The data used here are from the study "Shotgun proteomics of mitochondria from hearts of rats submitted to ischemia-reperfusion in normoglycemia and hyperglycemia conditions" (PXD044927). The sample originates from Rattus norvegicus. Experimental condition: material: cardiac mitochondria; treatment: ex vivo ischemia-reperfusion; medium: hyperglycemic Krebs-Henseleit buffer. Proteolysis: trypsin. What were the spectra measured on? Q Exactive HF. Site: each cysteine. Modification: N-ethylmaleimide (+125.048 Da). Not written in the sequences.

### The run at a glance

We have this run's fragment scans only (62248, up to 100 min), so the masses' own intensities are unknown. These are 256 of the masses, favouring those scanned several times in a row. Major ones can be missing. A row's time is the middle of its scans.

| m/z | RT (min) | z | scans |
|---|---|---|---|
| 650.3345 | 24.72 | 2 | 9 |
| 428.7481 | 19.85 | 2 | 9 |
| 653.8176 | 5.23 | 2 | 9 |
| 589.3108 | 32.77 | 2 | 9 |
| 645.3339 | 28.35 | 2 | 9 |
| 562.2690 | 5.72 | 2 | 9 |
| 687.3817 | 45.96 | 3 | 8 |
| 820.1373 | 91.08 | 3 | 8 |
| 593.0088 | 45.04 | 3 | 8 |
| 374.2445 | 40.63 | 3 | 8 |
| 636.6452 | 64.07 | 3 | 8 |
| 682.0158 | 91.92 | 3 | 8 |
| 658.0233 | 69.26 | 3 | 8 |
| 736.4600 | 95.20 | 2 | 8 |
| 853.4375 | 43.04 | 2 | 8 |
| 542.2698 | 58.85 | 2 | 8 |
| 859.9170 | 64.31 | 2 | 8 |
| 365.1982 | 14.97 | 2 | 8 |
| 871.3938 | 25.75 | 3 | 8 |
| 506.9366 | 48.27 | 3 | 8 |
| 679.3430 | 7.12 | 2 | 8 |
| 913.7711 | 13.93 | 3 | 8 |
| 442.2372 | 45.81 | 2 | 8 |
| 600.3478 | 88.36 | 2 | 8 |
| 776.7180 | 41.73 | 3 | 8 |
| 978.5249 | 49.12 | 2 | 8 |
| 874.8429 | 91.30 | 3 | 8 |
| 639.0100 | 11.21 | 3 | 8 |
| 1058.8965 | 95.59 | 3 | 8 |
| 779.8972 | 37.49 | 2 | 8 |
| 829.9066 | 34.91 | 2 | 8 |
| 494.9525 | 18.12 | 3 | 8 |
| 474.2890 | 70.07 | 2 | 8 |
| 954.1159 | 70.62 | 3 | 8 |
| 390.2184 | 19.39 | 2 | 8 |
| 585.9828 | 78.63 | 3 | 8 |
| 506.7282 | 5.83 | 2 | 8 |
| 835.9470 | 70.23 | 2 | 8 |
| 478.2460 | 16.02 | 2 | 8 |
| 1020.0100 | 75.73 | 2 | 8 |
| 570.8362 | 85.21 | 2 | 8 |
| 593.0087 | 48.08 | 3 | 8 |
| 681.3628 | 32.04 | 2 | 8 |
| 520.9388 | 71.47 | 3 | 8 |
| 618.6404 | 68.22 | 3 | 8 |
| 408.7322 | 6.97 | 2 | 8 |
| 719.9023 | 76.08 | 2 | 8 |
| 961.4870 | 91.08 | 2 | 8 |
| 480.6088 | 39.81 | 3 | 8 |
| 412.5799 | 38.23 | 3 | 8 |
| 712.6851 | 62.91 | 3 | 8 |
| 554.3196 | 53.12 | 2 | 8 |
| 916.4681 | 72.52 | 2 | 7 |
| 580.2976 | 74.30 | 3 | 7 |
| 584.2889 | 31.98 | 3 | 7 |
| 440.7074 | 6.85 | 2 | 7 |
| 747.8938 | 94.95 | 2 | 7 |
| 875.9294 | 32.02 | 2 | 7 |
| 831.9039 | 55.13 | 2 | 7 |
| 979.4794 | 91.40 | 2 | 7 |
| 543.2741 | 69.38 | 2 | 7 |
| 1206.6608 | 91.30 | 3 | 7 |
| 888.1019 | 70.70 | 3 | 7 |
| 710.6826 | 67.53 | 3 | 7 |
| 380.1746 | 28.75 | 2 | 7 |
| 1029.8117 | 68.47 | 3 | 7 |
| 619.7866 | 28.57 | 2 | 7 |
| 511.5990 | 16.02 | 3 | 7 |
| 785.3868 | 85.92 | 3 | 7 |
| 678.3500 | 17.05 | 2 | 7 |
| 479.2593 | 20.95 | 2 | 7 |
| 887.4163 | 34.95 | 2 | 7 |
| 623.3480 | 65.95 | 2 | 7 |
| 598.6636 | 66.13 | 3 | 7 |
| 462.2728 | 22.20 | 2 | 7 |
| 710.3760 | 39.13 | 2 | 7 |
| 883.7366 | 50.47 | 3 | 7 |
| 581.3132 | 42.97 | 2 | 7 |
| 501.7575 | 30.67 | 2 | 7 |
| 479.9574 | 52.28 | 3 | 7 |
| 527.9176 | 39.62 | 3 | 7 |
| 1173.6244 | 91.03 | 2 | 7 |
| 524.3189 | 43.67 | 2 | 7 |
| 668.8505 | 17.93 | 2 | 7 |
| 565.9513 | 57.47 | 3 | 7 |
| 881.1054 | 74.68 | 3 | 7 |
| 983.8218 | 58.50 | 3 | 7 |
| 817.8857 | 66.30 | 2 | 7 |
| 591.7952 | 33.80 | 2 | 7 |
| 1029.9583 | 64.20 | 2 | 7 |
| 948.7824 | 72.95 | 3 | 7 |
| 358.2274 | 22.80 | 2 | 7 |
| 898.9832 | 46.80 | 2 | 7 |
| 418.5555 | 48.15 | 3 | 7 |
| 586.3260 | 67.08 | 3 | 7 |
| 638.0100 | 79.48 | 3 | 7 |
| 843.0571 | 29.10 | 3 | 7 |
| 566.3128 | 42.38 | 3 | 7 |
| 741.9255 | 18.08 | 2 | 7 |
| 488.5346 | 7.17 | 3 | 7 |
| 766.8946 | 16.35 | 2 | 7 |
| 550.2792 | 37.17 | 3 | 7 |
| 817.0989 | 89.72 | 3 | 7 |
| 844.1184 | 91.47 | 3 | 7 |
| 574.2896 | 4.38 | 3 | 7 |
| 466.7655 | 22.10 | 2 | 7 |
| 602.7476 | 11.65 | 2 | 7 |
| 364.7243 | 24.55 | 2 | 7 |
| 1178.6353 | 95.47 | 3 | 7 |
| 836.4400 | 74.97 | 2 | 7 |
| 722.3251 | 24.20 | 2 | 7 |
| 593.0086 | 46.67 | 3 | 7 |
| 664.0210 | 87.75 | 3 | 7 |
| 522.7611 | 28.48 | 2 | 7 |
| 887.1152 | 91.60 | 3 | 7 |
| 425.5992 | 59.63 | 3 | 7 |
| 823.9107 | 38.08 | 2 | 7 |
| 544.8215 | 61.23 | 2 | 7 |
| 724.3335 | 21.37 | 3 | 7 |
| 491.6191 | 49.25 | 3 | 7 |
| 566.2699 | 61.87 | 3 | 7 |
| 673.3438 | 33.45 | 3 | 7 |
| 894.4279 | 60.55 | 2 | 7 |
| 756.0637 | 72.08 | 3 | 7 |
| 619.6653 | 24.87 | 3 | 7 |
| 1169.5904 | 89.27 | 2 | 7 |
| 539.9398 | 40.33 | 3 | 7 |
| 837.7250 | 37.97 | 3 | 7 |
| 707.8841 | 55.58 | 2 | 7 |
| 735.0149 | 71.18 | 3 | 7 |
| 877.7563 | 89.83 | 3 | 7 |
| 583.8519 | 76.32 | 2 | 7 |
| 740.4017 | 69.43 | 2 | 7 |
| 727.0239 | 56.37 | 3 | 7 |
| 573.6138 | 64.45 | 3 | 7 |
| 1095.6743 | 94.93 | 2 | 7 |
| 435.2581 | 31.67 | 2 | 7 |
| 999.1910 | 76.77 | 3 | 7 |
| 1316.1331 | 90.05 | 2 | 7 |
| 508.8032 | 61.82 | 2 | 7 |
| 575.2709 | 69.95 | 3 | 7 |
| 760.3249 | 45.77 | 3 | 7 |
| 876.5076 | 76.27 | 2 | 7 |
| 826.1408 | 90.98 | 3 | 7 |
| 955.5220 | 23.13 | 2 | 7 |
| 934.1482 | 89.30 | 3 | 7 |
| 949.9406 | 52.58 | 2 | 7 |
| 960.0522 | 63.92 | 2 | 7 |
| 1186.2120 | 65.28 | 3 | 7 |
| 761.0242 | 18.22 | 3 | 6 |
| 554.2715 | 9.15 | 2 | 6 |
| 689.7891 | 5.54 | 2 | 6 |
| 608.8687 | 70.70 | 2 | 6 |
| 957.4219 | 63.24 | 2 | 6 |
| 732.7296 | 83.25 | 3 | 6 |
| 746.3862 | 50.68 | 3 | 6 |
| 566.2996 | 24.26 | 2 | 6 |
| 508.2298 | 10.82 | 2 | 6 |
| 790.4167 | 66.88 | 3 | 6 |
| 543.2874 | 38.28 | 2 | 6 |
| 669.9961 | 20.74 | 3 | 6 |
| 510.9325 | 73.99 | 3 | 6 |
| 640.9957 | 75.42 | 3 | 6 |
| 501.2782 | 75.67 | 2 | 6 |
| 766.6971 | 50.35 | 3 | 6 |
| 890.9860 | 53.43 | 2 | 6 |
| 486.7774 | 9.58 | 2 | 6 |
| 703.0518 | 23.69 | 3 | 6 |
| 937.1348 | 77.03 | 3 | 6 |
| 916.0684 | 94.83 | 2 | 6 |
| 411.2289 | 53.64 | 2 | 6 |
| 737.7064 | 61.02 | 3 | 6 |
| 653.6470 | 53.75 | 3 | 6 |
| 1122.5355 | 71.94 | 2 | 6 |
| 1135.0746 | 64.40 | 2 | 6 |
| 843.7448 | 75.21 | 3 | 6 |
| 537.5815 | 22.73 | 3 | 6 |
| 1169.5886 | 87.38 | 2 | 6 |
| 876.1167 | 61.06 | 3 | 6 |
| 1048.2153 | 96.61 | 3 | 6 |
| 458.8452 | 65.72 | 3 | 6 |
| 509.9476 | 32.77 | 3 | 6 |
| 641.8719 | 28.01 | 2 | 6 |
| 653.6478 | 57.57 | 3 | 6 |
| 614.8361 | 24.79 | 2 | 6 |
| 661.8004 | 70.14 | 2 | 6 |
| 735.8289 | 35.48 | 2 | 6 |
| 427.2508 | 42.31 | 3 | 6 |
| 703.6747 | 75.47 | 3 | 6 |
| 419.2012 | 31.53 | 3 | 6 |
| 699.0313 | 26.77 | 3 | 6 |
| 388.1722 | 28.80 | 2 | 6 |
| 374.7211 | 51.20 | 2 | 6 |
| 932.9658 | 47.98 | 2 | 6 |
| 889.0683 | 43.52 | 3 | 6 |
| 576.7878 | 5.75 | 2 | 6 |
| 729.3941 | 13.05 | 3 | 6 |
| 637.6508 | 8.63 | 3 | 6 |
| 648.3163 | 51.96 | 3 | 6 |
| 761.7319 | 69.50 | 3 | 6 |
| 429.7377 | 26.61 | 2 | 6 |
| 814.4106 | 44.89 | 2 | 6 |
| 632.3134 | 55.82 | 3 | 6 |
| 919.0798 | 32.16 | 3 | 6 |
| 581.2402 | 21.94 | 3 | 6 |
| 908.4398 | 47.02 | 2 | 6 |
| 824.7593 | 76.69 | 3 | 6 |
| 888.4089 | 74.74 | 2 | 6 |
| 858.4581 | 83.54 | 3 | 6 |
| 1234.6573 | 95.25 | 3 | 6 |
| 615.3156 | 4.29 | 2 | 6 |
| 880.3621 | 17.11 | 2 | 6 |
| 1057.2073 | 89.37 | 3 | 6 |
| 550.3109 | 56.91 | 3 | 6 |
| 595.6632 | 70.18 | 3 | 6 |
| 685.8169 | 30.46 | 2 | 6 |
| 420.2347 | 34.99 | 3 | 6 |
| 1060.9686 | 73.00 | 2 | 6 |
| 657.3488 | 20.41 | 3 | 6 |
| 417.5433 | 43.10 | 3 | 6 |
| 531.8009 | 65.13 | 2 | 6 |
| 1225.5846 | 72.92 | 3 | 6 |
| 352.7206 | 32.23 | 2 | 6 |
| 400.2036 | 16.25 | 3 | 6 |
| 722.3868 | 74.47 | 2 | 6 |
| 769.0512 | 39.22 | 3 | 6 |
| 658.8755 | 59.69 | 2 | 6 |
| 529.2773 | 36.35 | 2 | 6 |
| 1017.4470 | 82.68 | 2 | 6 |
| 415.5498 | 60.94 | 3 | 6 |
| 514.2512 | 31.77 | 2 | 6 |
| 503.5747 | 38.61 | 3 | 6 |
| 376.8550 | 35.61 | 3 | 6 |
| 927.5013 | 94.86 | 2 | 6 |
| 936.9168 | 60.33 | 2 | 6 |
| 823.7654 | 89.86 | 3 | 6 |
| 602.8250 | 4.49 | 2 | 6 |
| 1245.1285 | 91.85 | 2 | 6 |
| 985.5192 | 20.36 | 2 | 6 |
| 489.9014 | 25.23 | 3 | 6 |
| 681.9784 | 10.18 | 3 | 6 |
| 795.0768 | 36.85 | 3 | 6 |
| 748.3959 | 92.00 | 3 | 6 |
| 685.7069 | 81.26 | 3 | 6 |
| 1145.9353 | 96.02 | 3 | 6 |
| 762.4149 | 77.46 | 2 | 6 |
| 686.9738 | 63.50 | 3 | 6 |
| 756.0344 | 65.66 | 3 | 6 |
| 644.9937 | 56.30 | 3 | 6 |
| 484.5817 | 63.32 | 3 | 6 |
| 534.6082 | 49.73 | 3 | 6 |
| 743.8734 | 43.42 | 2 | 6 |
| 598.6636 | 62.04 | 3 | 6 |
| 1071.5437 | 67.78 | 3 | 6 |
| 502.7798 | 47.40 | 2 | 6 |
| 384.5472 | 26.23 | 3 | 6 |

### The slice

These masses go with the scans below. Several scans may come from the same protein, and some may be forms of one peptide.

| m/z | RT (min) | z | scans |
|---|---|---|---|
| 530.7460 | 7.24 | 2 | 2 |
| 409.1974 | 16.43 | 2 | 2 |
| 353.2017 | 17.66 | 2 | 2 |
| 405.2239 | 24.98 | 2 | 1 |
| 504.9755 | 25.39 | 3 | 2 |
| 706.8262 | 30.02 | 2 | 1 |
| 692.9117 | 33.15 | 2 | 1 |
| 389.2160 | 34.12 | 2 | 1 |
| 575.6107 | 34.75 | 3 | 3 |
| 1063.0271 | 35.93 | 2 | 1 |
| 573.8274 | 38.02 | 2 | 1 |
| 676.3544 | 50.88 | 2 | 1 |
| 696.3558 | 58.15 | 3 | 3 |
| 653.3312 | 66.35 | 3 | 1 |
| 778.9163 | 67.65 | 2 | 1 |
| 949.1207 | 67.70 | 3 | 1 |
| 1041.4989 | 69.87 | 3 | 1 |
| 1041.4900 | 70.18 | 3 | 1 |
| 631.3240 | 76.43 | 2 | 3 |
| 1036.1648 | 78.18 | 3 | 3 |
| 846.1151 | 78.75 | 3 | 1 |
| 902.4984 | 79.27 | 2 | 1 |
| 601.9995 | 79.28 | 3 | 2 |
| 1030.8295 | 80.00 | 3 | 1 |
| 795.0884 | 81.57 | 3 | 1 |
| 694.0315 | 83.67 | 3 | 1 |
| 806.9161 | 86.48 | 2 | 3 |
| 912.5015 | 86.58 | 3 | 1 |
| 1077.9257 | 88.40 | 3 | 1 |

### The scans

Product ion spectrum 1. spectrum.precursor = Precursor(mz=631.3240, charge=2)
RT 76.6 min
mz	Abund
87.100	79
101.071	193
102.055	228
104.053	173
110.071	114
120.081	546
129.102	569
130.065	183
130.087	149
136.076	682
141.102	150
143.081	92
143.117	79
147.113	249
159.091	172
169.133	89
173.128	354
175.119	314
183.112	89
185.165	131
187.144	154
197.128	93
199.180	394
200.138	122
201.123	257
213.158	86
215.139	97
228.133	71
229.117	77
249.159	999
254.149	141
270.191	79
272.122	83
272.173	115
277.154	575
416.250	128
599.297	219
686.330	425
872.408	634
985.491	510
Leading candidate: YIIWSPVCR
P(correct): 99%
Protein: Glutathione peroxidase 1 (Gpx1, P04041)
Labelled peaks:
a2	249.159
imm Y	136.076
y6	872.408
b2	277.154
y7	985.491
y5	686.330
y1	175.119
y4	599.297
imm W	159.091
int. PV	197.128
int. PV-CO	169.133

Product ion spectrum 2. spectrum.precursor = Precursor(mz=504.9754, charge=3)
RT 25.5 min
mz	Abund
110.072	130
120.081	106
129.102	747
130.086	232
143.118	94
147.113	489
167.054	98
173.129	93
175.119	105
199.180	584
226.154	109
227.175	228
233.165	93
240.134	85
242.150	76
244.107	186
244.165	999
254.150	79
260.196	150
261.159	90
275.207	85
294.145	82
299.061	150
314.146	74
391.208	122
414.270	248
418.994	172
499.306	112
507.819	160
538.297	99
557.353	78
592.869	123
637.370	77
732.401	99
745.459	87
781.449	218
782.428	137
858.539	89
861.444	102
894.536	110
Leading candidate: QTVAVGVIKNVEKK
P(correct): 99%
Protein: Elongation factor 1-alpha 2 (Eef1a2, P62632)
Labelled peaks:
y1-H2O	129.102
y1	147.113
y1-NH3	130.086
y9^2+	507.819
y11^2+	592.869
b6-H2O	538.297
y7	858.539
y6	745.459
y2	275.207
y10^2+	557.353
b7-H2O	637.370

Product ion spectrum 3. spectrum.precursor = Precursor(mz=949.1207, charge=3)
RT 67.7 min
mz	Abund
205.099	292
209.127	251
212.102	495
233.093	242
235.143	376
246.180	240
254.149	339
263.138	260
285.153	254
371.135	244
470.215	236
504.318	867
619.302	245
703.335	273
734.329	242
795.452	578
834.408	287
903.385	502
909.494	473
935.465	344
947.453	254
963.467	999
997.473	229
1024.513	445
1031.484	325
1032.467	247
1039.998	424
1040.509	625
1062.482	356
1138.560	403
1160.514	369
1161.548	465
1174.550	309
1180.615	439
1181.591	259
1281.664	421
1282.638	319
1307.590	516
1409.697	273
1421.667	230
Leading candidate: YVRPGGGFEPNFTLFEKCEVNGEK at M+3
P(correct): 80%
Runners-up: YVRPGGGFEPN[+0.9840]FTLFEKCEVNGEK at M+2 (prob. 10%)
Deamidation and a 13C precursor both add about 1 Da.
Protein: Glutathione peroxidase 1 (Gpx1, P04041)
Labelled peaks (top candidate):
b9	963.467
y10	1307.590
y7	903.385
int. PGG	212.102
a2	235.143
y9	1160.514
a9	935.465
y8	1031.484
b11	1174.550
b13-NH3^2+	703.335
b2	263.138
p^2+	1421.667
Probable second peptide in the scan: MTPSGYTLDQCIQTGVDNPGHPFIK (3+), giving b2 233.093, y4 504.318, y7 795.452, y8 909.494, y9 1024.513, y11 1180.615

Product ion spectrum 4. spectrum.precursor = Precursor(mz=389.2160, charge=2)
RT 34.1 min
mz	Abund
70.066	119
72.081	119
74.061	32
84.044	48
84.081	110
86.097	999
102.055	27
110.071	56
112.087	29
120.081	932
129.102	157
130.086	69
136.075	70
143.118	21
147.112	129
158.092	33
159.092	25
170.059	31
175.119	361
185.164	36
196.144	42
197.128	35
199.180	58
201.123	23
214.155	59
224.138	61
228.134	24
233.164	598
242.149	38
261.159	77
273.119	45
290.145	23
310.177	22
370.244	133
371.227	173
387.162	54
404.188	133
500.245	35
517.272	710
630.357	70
Leading candidate: FAANINK
P(correct): 50%
Protein: Aspartate--tRNA ligase, cytoplasmic (Dars1, P15178), if the peptide is right
Labelled peaks:
imm L/I	86.097
imm F	120.081
b5	517.272
y1-H2O	129.102
b4	404.188
y1	147.112
imm K-NH3	84.081
y2	261.159
y6	630.357
y1-NH3	130.086
b4-NH3	387.162
b5-NH3	500.245
int. NI	228.134
b3	290.145

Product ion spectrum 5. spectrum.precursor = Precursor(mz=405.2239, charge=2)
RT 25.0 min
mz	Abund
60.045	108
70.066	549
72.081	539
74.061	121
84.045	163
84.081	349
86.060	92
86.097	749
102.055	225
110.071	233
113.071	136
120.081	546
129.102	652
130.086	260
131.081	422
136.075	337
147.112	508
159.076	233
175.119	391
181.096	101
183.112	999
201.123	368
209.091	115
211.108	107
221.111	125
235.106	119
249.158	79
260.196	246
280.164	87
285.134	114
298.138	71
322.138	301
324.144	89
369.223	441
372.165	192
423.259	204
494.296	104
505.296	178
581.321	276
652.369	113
Leading candidate: EVSAYIK
P(correct): 90%
Protein: Elongation factor 1-alpha 2 (Eef1a2, P62632)
Labelled peaks:
imm L/I	86.097
y1-H2O	129.102
imm V	72.081
y1	147.112
a2	201.123
imm K-NH3	84.081
imm Y	136.075
int. SAY	322.138
y1-NH3	130.086
y2	260.196
a1	102.055
y3	423.259
imm E-H2O	84.045
imm S	60.045
b2-H2O	211.108
y4	494.296
b3-H2O	298.138

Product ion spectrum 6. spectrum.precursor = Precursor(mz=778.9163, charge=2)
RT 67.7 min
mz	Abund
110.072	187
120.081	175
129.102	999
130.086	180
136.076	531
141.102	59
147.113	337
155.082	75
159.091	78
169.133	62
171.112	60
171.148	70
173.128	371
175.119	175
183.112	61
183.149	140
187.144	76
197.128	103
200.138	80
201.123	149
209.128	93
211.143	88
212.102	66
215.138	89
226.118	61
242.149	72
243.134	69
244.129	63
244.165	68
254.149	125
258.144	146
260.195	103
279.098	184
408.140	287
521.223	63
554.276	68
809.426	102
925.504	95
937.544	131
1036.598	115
Leading candidate: YDEIVKEVSAYIK
P(correct): 99%
Protein: Elongation factor 1-alpha 2 (Eef1a2, P62632)
Labelled peaks:
y1-H2O	129.102
imm Y	136.076
y1	147.113
b3	408.140
b2	279.098
y1-NH3	130.086
int. VSA	258.144
y8	937.544
y9	1036.598
y2	260.195
y7	809.426
b4	521.223

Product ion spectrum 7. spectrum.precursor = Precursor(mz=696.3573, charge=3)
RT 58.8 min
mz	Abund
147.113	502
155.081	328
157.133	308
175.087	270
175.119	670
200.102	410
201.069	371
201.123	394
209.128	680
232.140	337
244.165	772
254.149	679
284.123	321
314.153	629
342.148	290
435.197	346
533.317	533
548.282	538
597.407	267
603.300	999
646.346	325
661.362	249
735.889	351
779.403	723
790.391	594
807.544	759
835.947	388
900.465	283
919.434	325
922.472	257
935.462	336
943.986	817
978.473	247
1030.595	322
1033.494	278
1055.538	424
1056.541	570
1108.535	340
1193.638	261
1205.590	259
Leading candidate: no reliable match

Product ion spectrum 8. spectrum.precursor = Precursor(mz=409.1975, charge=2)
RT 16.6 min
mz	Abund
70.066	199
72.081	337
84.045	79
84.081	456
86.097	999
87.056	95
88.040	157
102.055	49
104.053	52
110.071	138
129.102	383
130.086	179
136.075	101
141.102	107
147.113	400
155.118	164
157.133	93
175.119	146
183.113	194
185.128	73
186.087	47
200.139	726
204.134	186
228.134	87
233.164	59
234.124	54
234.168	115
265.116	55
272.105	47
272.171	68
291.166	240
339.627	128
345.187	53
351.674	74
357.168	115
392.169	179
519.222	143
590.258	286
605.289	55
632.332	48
Leading candidate: NIACSGK
P(correct): 99%
Protein: Glycogen phosphorylase, brain form (Pygb, P53534)
Labelled peaks:
imm L/I	86.097
a2	200.139
imm K-NH3	84.081
y1	147.113
y1-H2O	129.102
y5	590.258
y3	291.166
y2	204.134
y1-NH3	130.086
y4	519.222
a1	87.056
int. IA-CO	157.133
b2	228.134
int. IA	185.128

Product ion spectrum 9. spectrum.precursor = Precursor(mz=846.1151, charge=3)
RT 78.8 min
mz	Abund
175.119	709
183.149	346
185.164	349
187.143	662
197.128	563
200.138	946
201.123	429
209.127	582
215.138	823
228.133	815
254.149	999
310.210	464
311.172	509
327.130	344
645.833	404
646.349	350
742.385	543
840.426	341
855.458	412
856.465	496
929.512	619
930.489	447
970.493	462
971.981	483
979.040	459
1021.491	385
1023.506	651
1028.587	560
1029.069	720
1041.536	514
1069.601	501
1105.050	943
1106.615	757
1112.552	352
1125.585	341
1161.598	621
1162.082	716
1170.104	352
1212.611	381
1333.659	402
Leading candidate: unknown

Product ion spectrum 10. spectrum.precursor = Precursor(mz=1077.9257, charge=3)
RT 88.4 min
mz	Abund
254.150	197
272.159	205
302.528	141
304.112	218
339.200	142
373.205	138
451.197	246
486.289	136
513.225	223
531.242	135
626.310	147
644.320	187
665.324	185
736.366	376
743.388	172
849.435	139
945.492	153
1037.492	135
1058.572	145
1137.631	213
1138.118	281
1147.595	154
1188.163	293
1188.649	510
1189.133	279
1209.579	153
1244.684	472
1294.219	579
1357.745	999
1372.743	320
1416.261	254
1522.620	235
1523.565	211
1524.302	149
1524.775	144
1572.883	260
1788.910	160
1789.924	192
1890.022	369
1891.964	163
Leading candidate: unassigned

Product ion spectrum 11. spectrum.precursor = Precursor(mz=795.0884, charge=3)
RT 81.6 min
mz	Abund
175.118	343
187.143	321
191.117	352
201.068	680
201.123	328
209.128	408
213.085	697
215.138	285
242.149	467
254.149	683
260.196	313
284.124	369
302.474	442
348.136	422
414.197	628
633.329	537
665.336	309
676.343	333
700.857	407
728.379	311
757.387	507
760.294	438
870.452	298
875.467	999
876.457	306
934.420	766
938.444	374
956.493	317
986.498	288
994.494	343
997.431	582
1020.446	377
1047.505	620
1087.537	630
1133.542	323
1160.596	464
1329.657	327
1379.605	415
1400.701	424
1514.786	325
Leading candidate: FRTIDIEPDIEALLSKQPSNP
P(correct): 90%
Protein: Glutathione peroxidase 1 (Gpx1, P04041)
Labelled peaks:
b7	875.467
y2-NH3	213.085
b9	1087.537
y4	414.197
b5	633.329
y7	757.387
b12	1400.701
b12^2+	700.857
b11	1329.657
b11^2+	665.336
y8	870.452

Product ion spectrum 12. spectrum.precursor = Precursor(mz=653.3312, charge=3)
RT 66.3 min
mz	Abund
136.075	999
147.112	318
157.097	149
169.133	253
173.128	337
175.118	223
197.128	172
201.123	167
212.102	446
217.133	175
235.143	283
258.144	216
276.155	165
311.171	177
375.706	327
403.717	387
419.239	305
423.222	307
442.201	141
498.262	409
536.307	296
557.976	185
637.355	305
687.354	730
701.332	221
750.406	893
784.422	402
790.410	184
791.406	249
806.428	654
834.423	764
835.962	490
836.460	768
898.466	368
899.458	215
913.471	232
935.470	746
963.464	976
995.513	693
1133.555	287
Leading candidate: YVRPGGGFEPNFTLFEK
P(correct): 99%
Protein: Glutathione peroxidase 1 (Gpx1, P04041)
Labelled peaks:
imm Y	136.075
b9	963.464
b8	834.423
a9	935.470
b7	687.354
y8	995.513
a8	806.428
int. PN	212.102
y8^2+	498.262
y6	784.422
y7	898.466
y1	147.112
y3	423.222
y5	637.355
b3	419.239
y4	536.307
a2	235.143
y2-H2O	258.144
y2	276.155

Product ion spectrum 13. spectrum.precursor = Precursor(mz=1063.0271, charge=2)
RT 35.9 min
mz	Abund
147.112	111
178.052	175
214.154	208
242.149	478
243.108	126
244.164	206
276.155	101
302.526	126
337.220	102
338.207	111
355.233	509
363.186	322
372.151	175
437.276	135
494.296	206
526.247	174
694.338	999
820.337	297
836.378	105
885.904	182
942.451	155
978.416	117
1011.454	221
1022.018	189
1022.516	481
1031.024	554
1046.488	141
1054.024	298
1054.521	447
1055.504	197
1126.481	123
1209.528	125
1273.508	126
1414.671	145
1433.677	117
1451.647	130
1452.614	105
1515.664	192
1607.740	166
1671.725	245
Leading candidate: QLIVGVNKM[+15.9949]DSTEPAYSEK
P(correct): 99%
Protein: Elongation factor 1-alpha 2 (Eef1a2, P62632)
Labelled peaks:
y6	694.338
p-CH4SO^2+	1031.024
b3	355.233
b2	242.149
p-NH3^2+	1054.521
y3	363.186
p-H2O^2+	1054.024
y15	1671.725
y9	1011.454
a2	214.154
b5-NH3	494.296
y13	1515.664
y16^2+	885.904
y4	526.247
y15-CH4SO	1607.740
y17^2+	942.451
b13-NH3	1414.671
b4-NH3	437.276
y11	1273.508
y11-CH4SO	1209.528
y10	1126.481
y1	147.112
b3-NH3	338.207
y15^2+	836.378
b3-H2O	337.220
y2	276.155

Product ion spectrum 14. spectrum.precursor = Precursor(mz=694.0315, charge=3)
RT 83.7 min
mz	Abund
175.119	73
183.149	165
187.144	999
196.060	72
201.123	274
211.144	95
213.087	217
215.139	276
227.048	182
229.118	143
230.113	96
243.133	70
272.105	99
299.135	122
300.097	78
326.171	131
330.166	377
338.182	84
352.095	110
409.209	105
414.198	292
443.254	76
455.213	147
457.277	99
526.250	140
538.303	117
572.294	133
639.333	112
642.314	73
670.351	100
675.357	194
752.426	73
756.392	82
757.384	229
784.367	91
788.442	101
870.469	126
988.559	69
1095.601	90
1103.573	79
Against scan 11, this peptide measures about 303.17 Da lighter. Shared peaks include that scan's y4, y7 and y8. Shifted by that mass: that scan's b5 to 330.166 (b3 here), b7 to 572.294 (b5 here), b9 to 784.367 (b7 here).
Leading candidate: TIDIEPDIEALLSKQPSNP
P(correct): 99%
Protein: Glutathione peroxidase 1 (Gpx1, P04041)
Labelled peaks:
a2	187.144
b3	330.166
y4	414.198
b2	215.139
int. LS	201.123
y7	757.384
y2-NH3	213.087
int. DIEP	455.213
int. ID	229.118
int. PDIEA	526.250
b5	572.294
int. PDI	326.171
y8	870.469
y3-H2O	299.135
int. PDIEAL	639.333
y6	670.351
int. LSKQ	457.277
y2	230.113
b7	784.367
b4	443.254
int. IE	243.133

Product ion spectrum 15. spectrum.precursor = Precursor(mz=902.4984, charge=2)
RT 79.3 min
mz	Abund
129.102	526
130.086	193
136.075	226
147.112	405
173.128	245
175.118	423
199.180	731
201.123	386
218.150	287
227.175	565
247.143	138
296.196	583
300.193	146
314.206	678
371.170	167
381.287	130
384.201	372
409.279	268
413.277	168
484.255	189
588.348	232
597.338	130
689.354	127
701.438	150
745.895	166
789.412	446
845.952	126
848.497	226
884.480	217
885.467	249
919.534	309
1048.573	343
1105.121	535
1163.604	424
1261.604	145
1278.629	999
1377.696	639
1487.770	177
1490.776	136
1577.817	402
Leading candidate: LLSLVDDEAFIRDVAK
P(correct): 99%
Protein: Glycogen phosphorylase, brain form (Pygb, P53534)
Labelled peaks:
y11	1278.629
a2	199.180
b3	314.206
y12	1377.696
b3-H2O	296.196
b2	227.175
y1-H2O	129.102
y14^2+	789.412
y10	1163.604
y1	147.112
y14	1577.817
y2-NH3	201.123
y9	1048.573
y8	919.534
y2	218.150
b4-H2O	409.279
y5	588.348
y7	848.497
y1-NH3	130.086
b13	1487.770
int. LSLV	413.277
y13^2+	745.895
y3-NH3	300.193
y11-NH3	1261.604
y13	1490.776
y12^2+	689.354
y15^2+	845.952

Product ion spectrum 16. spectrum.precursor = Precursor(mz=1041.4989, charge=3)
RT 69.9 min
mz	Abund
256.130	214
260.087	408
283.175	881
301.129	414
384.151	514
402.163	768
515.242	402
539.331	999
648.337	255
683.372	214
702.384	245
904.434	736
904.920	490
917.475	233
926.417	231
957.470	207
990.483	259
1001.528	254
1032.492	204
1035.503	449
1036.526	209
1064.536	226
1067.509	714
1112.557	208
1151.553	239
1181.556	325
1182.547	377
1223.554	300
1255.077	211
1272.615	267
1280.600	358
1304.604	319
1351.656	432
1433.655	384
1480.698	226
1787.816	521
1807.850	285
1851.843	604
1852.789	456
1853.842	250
Leading candidate: SGDAAIVEM[+15.9949]VPGKPM[+15.9949]CVESFSQYPPLGR
P(correct): 90%
Protein: Elongation factor 1-alpha 2 (Eef1a2, P62632)
Labelled peaks:
y5	539.331
int. PGK	283.175
b5	402.163
y18^2+	1067.509
y15	1851.843
b5-H2O	384.151
p-H2O^3+	1035.503
b14-NH3	1351.656
b3	260.087
b6	515.242
y20-H2O^2+	1181.556
y22^2+	1304.604
y22-CH4SO^2+	1272.615
y16^2+	990.483
y6	702.384
y8	917.475
y15^2+	926.417
y26-H2O^2+	1480.698
y9	1064.536
y21^2+	1255.077

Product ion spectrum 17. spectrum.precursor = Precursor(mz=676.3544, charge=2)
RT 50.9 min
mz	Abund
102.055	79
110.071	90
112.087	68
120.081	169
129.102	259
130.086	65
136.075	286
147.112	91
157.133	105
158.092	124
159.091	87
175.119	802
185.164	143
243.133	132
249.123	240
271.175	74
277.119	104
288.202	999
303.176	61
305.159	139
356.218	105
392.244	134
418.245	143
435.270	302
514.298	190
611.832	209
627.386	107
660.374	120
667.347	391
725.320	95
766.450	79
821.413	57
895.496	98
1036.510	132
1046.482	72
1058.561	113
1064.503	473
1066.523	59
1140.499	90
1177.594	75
Leading candidate: EFYERLPELR
P(correct): 99%
Protein: Glycogen phosphorylase, brain form (Pygb, P53534)
Labelled peaks:
y2	288.202
y1	175.119
b8	1064.503
p-H2O^2+	667.347
imm Y	136.075
a2	249.123
y9^2+	611.832
y4	514.298
imm F	120.081
y6^2+	392.244
int. EL	243.133
a8	1036.510
y1-NH3	158.092
y8-NH3	1058.561
y5	627.386
b2	277.119
y7-NH3	895.496
b5	725.320
a1	102.055
y6-NH3	766.450
b9	1177.594
y2-NH3	271.175
b8-H2O	1046.482
imm R-NH3	112.087

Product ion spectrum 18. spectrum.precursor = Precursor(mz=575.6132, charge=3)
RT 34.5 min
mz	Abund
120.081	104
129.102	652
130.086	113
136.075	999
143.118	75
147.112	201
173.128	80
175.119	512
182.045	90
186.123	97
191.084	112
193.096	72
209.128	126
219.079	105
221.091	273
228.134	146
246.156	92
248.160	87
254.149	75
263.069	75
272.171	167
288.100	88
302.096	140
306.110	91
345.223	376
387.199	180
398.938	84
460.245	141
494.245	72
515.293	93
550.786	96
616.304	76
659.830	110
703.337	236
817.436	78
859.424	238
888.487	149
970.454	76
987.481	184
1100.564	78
Leading candidate: YGVSSMIQSQEKPDR
P(correct): 99%
Protein: Aspartate--tRNA ligase, cytoplasmic (Dars1, P15178)
Labelled peaks:
imm Y	136.075
y1	175.119
b2	221.091
y7	859.424
y12^2+	703.337
y8	987.481
y3	387.199
int. SM-CO	191.084
int. SM	219.079
y9^2+	550.786
y4	515.293
int. SSM	306.110
int. SSM-H2O	288.100
y9	1100.564
y8-NH3	970.454
y10^2+	616.304
a2	193.096
y8^2+	494.245

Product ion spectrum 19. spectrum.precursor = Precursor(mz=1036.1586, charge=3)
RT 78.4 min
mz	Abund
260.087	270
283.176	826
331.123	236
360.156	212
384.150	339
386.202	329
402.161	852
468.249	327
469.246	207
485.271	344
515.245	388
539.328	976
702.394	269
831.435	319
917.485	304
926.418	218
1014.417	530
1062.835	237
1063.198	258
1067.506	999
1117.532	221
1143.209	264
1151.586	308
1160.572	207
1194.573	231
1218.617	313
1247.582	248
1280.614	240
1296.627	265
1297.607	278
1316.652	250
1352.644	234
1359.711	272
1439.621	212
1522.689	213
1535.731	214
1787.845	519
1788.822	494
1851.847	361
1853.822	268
Compared with scan 16, the neutral mass is about 16.02 Da lighter. Shared peaks include scan 16's b5, b6, y5, y6, y8, y15, y15^2+ and y18^2+.
Leading candidate: SGDAAIVEMVPGKPM[+15.9949]CVESFSQYPPLGR
P(correct): 90%
Protein: Elongation factor 1-alpha 2 (Eef1a2, P62632)
Labelled peaks:
y18^2+	1067.506
y5	539.328
b5	402.161
int. PGK	283.176
y15-CH4SO	1787.845
b6	515.245
y15	1851.847
b5-H2O	384.150
y10	1151.586
y8	917.485
b3	260.087
y6	702.394
y22^2+	1296.627
y11	1280.614
b4	331.123
y15^2+	926.418
int. VEM	360.156

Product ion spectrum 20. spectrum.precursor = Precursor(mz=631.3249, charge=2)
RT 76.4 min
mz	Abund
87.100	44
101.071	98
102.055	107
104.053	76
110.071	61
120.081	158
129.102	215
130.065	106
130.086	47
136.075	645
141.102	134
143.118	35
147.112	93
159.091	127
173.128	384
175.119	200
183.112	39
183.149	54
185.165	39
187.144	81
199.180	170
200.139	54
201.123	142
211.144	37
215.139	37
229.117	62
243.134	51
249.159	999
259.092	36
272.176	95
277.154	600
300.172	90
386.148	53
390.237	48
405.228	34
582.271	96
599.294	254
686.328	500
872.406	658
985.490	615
Same precursor as scan 1 and at about the same time. Recurring here: that scan's b2, y1, y4, y5, y6 and y7.
Leading candidate: YIIWSPVCR
P(correct): 99%
Protein: Glutathione peroxidase 1 (Gpx1, P04041)
Labelled peaks:
a2	249.159
y6	872.406
imm Y	136.075
y7	985.490
b2	277.154
y5	686.328
y4	599.294
y1	175.119
imm W	159.091
y4-NH3	582.271
int. IW-CO	272.176
int. IW	300.172
y2-NH3	386.148
b3	390.237

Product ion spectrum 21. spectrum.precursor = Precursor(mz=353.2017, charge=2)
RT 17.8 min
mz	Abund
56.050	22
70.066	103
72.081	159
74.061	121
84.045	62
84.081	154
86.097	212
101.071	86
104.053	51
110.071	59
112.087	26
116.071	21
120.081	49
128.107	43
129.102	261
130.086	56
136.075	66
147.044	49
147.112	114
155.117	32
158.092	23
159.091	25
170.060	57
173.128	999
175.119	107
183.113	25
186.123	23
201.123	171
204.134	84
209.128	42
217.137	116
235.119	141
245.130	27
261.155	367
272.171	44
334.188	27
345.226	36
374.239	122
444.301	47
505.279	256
Leading candidate: TVMIGGK
P(correct): 99%
Protein: Glycogen phosphorylase, brain form (Pygb, P53534)
Labelled peaks:
a2	173.128
y3	261.155
y1-H2O	129.102
y5	505.279
imm L/I	86.097
b2	201.123
imm V	72.081
imm K-NH3	84.081
y4	374.239
a1	74.061
int. MI-CO	217.137
y1	147.112
y2	204.134
y1-NH3	130.086
imm M	104.053
int. MI	245.130
b2-H2O	183.113
y2-H2O	186.123

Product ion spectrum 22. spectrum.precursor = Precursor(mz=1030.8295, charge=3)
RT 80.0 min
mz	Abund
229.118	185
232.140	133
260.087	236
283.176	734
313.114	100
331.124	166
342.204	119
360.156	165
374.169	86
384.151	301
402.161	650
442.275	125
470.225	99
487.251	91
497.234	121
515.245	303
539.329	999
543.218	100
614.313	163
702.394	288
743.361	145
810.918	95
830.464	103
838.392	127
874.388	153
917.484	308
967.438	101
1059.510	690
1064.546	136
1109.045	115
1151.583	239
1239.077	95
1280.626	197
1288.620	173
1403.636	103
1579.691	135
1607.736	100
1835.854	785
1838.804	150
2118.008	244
Compared with scan 19, the neutral mass is about 15.99 Da lighter. Recurring here: scan 19's b4, b5, b6, y5, y6, y8, y10 and y11. Shifted by that mass, divided by the ion's charge: that scan's y15 to 1835.854, y18^2+ to 1059.510, y22^2+ to 1288.620.
Leading candidate: SGDAAIVEMVPGKPMCVESFSQYPPLGR
P(correct): 99%
Protein: Elongation factor 1-alpha 2 (Eef1a2, P62632)
Labelled peaks:
y5	539.329
y15	1835.854
int. PGK	283.176
y18^2+	1059.510
b5	402.161
y8	917.484
b6	515.245
b5-H2O	384.151
y6	702.394
y18	2118.008
y10	1151.583
b3	260.087
y11	1280.626
int. VE	229.118
y22^2+	1288.620
b4	331.124
int. VEM	360.156
b7	614.313
b9	874.388
b8	743.361
y9	1064.546
y2	232.140
y4	442.275
b6-H2O	497.234
int. IVE	342.204
y19^2+	1109.045
y13	1607.736
b4-H2O	313.114
y21^2+	1239.077
a6	487.251
a5	374.169

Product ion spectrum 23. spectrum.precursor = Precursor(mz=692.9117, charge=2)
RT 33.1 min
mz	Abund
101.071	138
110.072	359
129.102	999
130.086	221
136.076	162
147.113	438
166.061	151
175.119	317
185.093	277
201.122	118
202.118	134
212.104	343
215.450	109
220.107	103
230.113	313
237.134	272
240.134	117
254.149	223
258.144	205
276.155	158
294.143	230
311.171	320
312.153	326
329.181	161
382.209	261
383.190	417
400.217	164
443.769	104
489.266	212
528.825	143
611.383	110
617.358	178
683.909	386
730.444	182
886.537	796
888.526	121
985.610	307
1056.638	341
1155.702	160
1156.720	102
Compared with scan 2, the neutral mass is about 128.10 Da lighter. Shared peaks include scan 2's y1. Shifted by that mass, divided by the ion's charge: scan 2's y6 to 617.358 (y5 here), y7 to 730.444 (y6 here), y9^2+ to 443.769 (y8^2+ here), y11^2+ to 528.825 (y10^2+ here).
Leading candidate: QTVAVGVIKNVEK
P(correct): 99%
Protein: Elongation factor 1-alpha 2 (Eef1a2, P62632)
Labelled peaks:
y1-H2O	129.102
y8	886.537
y1	147.113
b4-NH3	383.190
p-H2O^2+	683.909
b2-H2O	212.104
y10	1056.638
b3-NH3	312.153
b3-H2O	311.171
b2	230.113
y9	985.610
b4-H2O	382.209
y1-NH3	130.086
y4	489.266
y2-H2O	258.144
y6	730.444
y5	617.358
b4	400.217
b3	329.181
y11	1155.702
y2	276.155
y10^2+	528.825
a1	101.071
a2	202.118
int. TV	201.122
y8^2+	443.769

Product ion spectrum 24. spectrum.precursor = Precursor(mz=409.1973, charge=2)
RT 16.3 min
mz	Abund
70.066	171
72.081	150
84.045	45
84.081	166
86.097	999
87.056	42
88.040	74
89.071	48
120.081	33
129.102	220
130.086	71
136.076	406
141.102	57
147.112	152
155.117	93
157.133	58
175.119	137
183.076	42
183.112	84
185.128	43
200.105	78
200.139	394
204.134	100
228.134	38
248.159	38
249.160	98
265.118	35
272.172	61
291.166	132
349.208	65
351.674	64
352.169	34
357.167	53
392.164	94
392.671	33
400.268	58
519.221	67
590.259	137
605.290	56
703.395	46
Same precursor as scan 8 and at about the same time. Recurring here: scan 8's b2, y1, y2, y3, y4 and y5.
Leading candidate: NIACSGK
P(correct): 99%
Protein: Glycogen phosphorylase, brain form (Pygb, P53534)
Labelled peaks:
imm L/I	86.097
a2	200.139
y1-H2O	129.102
imm K-NH3	84.081
y1	147.112
y5	590.259
y3	291.166
y2	204.134
y1-NH3	130.086
y4	519.221
int. IA-CO	157.133
int. IA	185.128
a1	87.056
b2	228.134

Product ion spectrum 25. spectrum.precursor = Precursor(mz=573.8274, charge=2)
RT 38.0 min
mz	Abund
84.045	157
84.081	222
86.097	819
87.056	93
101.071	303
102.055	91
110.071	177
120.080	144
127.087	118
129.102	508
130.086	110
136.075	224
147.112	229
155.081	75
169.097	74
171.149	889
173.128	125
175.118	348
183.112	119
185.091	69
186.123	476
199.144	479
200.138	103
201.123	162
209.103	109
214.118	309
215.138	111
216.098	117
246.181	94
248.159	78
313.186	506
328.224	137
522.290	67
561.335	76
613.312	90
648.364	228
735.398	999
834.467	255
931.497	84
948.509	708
Leading candidate: VVNVSSSVSLR
P(correct): 99%
Protein: Carbonyl reductase [NADPH] 1 (Cbr1, P47727)
Labelled peaks:
y7	735.398
a2	171.149
imm L/I	86.097
y9	948.509
b3	313.186
b2	199.144
int. VN-CO	186.123
y1	175.118
int. VN	214.118
y8	834.467
y6	648.364
int. SL	201.123
int. SL-CO	173.128
int. SL-H2O	183.112
imm N	87.056
y5	561.335

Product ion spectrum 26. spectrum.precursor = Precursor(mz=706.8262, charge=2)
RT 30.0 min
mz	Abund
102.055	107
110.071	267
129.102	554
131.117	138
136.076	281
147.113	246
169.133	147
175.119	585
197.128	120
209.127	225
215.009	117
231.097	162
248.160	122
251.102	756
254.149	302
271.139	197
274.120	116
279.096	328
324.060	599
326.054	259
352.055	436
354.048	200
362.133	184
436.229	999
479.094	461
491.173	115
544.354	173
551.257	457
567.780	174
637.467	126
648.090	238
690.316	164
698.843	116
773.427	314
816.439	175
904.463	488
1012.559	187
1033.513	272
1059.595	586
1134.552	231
Leading candidate: DYTEMNDLQKR
P(correct): 99%
Protein: Glutathione peroxidase 1 (Gpx1, P04041)
Labelled peaks:
a2	251.102
y1	175.119
y7	904.463
b2	279.096
y6	773.427
imm Y	136.076
y8	1033.513
y9	1134.552
b3-H2O	362.133
y9^2+	567.780
y4	544.354
b4-H2O	491.173
imm E	102.055

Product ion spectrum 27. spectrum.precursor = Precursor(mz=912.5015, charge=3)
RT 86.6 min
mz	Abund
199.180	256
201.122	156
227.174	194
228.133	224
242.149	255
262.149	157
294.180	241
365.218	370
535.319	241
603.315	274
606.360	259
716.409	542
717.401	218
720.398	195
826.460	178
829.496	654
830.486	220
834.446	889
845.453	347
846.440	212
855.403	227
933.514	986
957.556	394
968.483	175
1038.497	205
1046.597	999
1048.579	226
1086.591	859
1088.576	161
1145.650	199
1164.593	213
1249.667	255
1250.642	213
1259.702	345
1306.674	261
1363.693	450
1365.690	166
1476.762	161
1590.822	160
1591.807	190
Leading candidate: ALRDFLLQEYGGLNVLVNNAGIAFK
P(correct): 99%
Protein: Carbonyl reductase [NADPH] 1 (Cbr1, P47727)
Labelled peaks:
y10	1046.597
y9	933.514
y8	834.446
b9	1086.591
b7	829.496
b6	716.409
b12	1363.693
b8	957.556
y3	365.218
b15^2+	845.453
y12	1259.702
b5	603.315
b11	1306.674
y6	606.360
int. LL-CO	199.180
int. LQ	242.149
b10	1249.667
y5	535.319
y2	294.180
int. LN	228.133
y11	1145.650
y7	720.398
int. LL	227.174
b13	1476.762
b14	1590.822

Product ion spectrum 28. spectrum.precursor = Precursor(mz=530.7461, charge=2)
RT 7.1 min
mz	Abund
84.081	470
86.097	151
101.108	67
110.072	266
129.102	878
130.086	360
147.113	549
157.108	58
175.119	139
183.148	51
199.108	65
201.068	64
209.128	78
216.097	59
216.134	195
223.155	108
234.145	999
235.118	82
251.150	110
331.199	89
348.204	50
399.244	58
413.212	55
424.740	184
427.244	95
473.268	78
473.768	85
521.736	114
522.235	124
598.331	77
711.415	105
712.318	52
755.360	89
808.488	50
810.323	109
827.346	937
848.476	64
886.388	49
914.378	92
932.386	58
Leading candidate: RGNVCGDSK
P(correct): 99%
Protein: Elongation factor 1-alpha 2 (Eef1a2, P62632)
Labelled peaks:
y2	234.145
b7	827.346
y1-H2O	129.102
y1	147.113
imm K-NH3	84.081
y1-NH3	130.086
y2-H2O	216.134
p-NH3^2+	522.235
p-H2O^2+	521.736
b7-NH3	810.323
b4	427.244
b8	914.378
imm K	101.108
a4	399.244
b6	712.318
a8	886.388
Probable second peptide in the scan: LPHLGKHEK (2+), giving b3 348.204, y3 413.212, y5 598.331, y6 711.415, y7 848.476

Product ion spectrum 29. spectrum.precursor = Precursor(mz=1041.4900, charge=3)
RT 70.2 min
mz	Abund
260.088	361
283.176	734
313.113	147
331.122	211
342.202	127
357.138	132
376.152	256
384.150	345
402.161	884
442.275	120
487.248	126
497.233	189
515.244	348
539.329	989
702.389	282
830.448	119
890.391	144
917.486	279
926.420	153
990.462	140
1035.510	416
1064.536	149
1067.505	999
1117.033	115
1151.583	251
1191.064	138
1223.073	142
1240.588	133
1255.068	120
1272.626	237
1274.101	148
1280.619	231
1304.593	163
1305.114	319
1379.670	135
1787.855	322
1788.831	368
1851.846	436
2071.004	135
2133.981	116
Same precursor as scan 16 and at about the same time. Shared peaks include scan 16's y8, y9, y15, y15^2+, y16^2+, y18^2+, y21^2+ and y22^2+.
Leading candidate: SGDAAIVEM[+15.9949]VPGKPM[+15.9949]CVESFSQYPPLGR
P(correct): 99%
Protein: Elongation factor 1-alpha 2 (Eef1a2, P62632)
Labelled peaks:
y18^2+	1067.505
y5	539.329
b5	402.161
int. PGK	283.176
y15	1851.846
y18-CH4SO^2+	1035.510
b3	260.088
b6	515.244
b5-H2O	384.150
y6	702.389
y8	917.486
int. VEM[+15.9949]	376.152
y10	1151.583
y11	1280.619
b4	331.122
b6-H2O	497.233
y22^2+	1304.593
y15^2+	926.420
y9	1064.536
b4-H2O	313.113
b9	890.391
y21-CH4SO^2+	1223.073
y16^2+	990.462
y12	1379.670
int. IVE	342.202
a6	487.248
y4	442.275
y21^2+	1255.068
y7	830.448
y18	2133.981
y19^2+	1117.033

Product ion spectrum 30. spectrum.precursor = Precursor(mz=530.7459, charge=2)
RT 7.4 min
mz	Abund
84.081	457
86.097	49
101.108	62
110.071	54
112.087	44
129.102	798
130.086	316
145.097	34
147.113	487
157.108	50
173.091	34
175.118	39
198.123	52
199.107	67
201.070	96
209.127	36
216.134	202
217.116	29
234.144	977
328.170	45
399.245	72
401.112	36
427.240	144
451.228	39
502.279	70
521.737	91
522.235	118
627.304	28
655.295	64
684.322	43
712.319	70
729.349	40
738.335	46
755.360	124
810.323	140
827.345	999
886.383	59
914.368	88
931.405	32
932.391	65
Same precursor as scan 28 and at about the same time. The peaks in common include that scan's b4, b6, b7, b8, y1 and y2.
Leading candidate: RGNVCGDSK
P(correct): 99%
Protein: Elongation factor 1-alpha 2 (Eef1a2, P62632)
Labelled peaks:
b7	827.345
y2	234.144
y1-H2O	129.102
y1	147.113
imm K-NH3	84.081
y1-NH3	130.086
y2-H2O	216.134
b4	427.240
b7-NH3	810.323
p-NH3^2+	522.235
p-H2O^2+	521.737
b8	914.368
a4	399.245
b6	712.319
b5	655.295
imm K	101.108
a8	886.383
b3	328.170
imm R-NH3	112.087
a6	684.322
int. CGD	401.112
y2-NH3	217.116
a5	627.304

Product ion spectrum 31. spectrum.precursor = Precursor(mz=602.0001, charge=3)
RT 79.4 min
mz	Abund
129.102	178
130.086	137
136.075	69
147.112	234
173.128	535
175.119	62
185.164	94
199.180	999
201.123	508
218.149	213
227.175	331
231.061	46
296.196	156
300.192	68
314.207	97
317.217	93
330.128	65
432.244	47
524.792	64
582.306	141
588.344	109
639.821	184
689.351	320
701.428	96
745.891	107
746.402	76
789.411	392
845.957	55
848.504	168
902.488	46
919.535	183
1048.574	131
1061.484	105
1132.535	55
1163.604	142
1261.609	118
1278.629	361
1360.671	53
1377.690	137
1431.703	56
The same neutral mass as scan 15, in a different charge state and at about the same time. The peaks in common include that scan's y9, y10, y11, y12, y12^2+, y13^2+, y14^2+ and y15^2+.
Leading candidate: LLSLVDDEAFIRDVAK
P(correct): 99%
Protein: Glycogen phosphorylase, brain form (Pygb, P53534)
Labelled peaks:
a2	199.180
y2-NH3	201.123
y14^2+	789.411
y11	1278.629
b2	227.175
y12^2+	689.351
y1	147.112
y2	218.149
y11^2+	639.821
y8	919.535
y1-H2O	129.102
y7	848.504
b3-H2O	296.196
y10	1163.604
y10^2+	582.306
y1-NH3	130.086
y12	1377.690
y9	1048.574
y11-NH3	1261.609
y5	588.344
y13^2+	745.891
b3	314.207
y6	701.428
y3	317.217
y3-NH3	300.192
int. VDD	330.128
y9^2+	524.792
y15^2+	845.957
y12-NH3	1360.671
y4	432.244
int. DD	231.061
p^2+	902.488

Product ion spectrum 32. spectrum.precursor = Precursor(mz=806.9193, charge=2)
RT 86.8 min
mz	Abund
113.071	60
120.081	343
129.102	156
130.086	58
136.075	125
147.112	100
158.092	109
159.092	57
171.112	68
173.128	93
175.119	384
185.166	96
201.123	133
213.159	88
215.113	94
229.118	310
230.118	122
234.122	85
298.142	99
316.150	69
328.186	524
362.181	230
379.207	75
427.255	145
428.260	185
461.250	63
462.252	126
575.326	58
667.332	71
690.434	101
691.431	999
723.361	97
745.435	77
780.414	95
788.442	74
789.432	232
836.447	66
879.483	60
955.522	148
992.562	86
Leading candidate: not identified

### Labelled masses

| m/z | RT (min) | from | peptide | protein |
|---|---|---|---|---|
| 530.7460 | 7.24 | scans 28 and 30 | RGNVCGDSK | Eef1a2 |
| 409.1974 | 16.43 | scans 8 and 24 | NIACSGK | Pygb |
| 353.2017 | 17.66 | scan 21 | TVMIGGK | Pygb |
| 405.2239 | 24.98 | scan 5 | EVSAYIK | Eef1a2 |
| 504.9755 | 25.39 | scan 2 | QTVAVGVIKNVEKK | Eef1a2 |
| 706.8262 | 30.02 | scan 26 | DYTEMNDLQKR | Gpx1 |
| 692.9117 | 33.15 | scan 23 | QTVAVGVIKNVEK | Eef1a2 |
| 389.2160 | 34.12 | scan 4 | FAANINK (uncertain) | Dars1, if the peptide is right |
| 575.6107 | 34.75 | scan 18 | YGVSSMIQSQEKPDR | Dars1 |
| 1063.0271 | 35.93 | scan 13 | QLIVGVNKM[+15.9949]DSTEPAYSEK | Eef1a2 |
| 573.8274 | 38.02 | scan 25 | VVNVSSSVSLR | Cbr1 |
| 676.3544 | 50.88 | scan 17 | EFYERLPELR | Pygb |
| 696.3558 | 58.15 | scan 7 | unlabelled | - |
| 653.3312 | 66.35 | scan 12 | YVRPGGGFEPNFTLFEK | Gpx1 |
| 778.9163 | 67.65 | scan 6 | YDEIVKEVSAYIK | Eef1a2 |
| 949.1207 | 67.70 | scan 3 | YVRPGGGFEPNFTLFEKCEVNGEK at M+3 (uncertain) | Gpx1 |
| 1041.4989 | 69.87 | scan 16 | SGDAAIVEM[+15.9949]VPGKPM[+15.9949]CVESFSQYPPLGR | Eef1a2 |
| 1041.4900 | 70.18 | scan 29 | SGDAAIVEM[+15.9949]VPGKPM[+15.9949]CVESFSQYPPLGR | Eef1a2 |
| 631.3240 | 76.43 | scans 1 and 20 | YIIWSPVCR | Gpx1 |
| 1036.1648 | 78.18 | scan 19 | SGDAAIVEMVPGKPM[+15.9949]CVESFSQYPPLGR | Eef1a2 |
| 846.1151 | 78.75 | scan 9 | unlabelled | - |
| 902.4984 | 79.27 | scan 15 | LLSLVDDEAFIRDVAK | Pygb |
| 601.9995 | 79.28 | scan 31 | LLSLVDDEAFIRDVAK | Pygb |
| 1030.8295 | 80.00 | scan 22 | SGDAAIVEMVPGKPMCVESFSQYPPLGR | Eef1a2 |
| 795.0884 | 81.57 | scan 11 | FRTIDIEPDIEALLSKQPSNP | Gpx1 |
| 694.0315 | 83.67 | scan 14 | TIDIEPDIEALLSKQPSNP | Gpx1 |
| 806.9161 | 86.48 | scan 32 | unlabelled | - |
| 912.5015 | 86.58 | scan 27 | ALRDFLLQEYGGLNVLVNNAGIAFK | Cbr1 |
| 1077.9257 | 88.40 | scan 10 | unlabelled | - |

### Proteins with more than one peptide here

- Scans 1, 3, 11, 12, 14, 20 and 26: 6 peptides of Glutathione peroxidase 1 (Gpx1, P04041). These scans cover residues 53-63, 96-119, 147-155 and 181-201 of its 201 residues.
- Scans 2, 5, 6, 13, 16, 19, 22, 23, 28, 29 and 30: 7 peptides of Elongation factor 1-alpha 2 (Eef1a2, P62632). These scans cover residues 147-165, 167-179, 322-330, 396-423 and 431-444 of its 463 residues.
- Scans 8, 15, 17, 21, 24 and 31: 4 peptides of Glycogen phosphorylase, brain form (Pygb, P53534). These scans cover residues 522-537, 603-609, 731-740 and 805-811 of its 838 residues.
- Scans 25 and 27: 2 peptides of Carbonyl reductase [NADPH] 1 (Cbr1, P47727). These scans cover residues 72-96 and 135-145 of its 277 residues.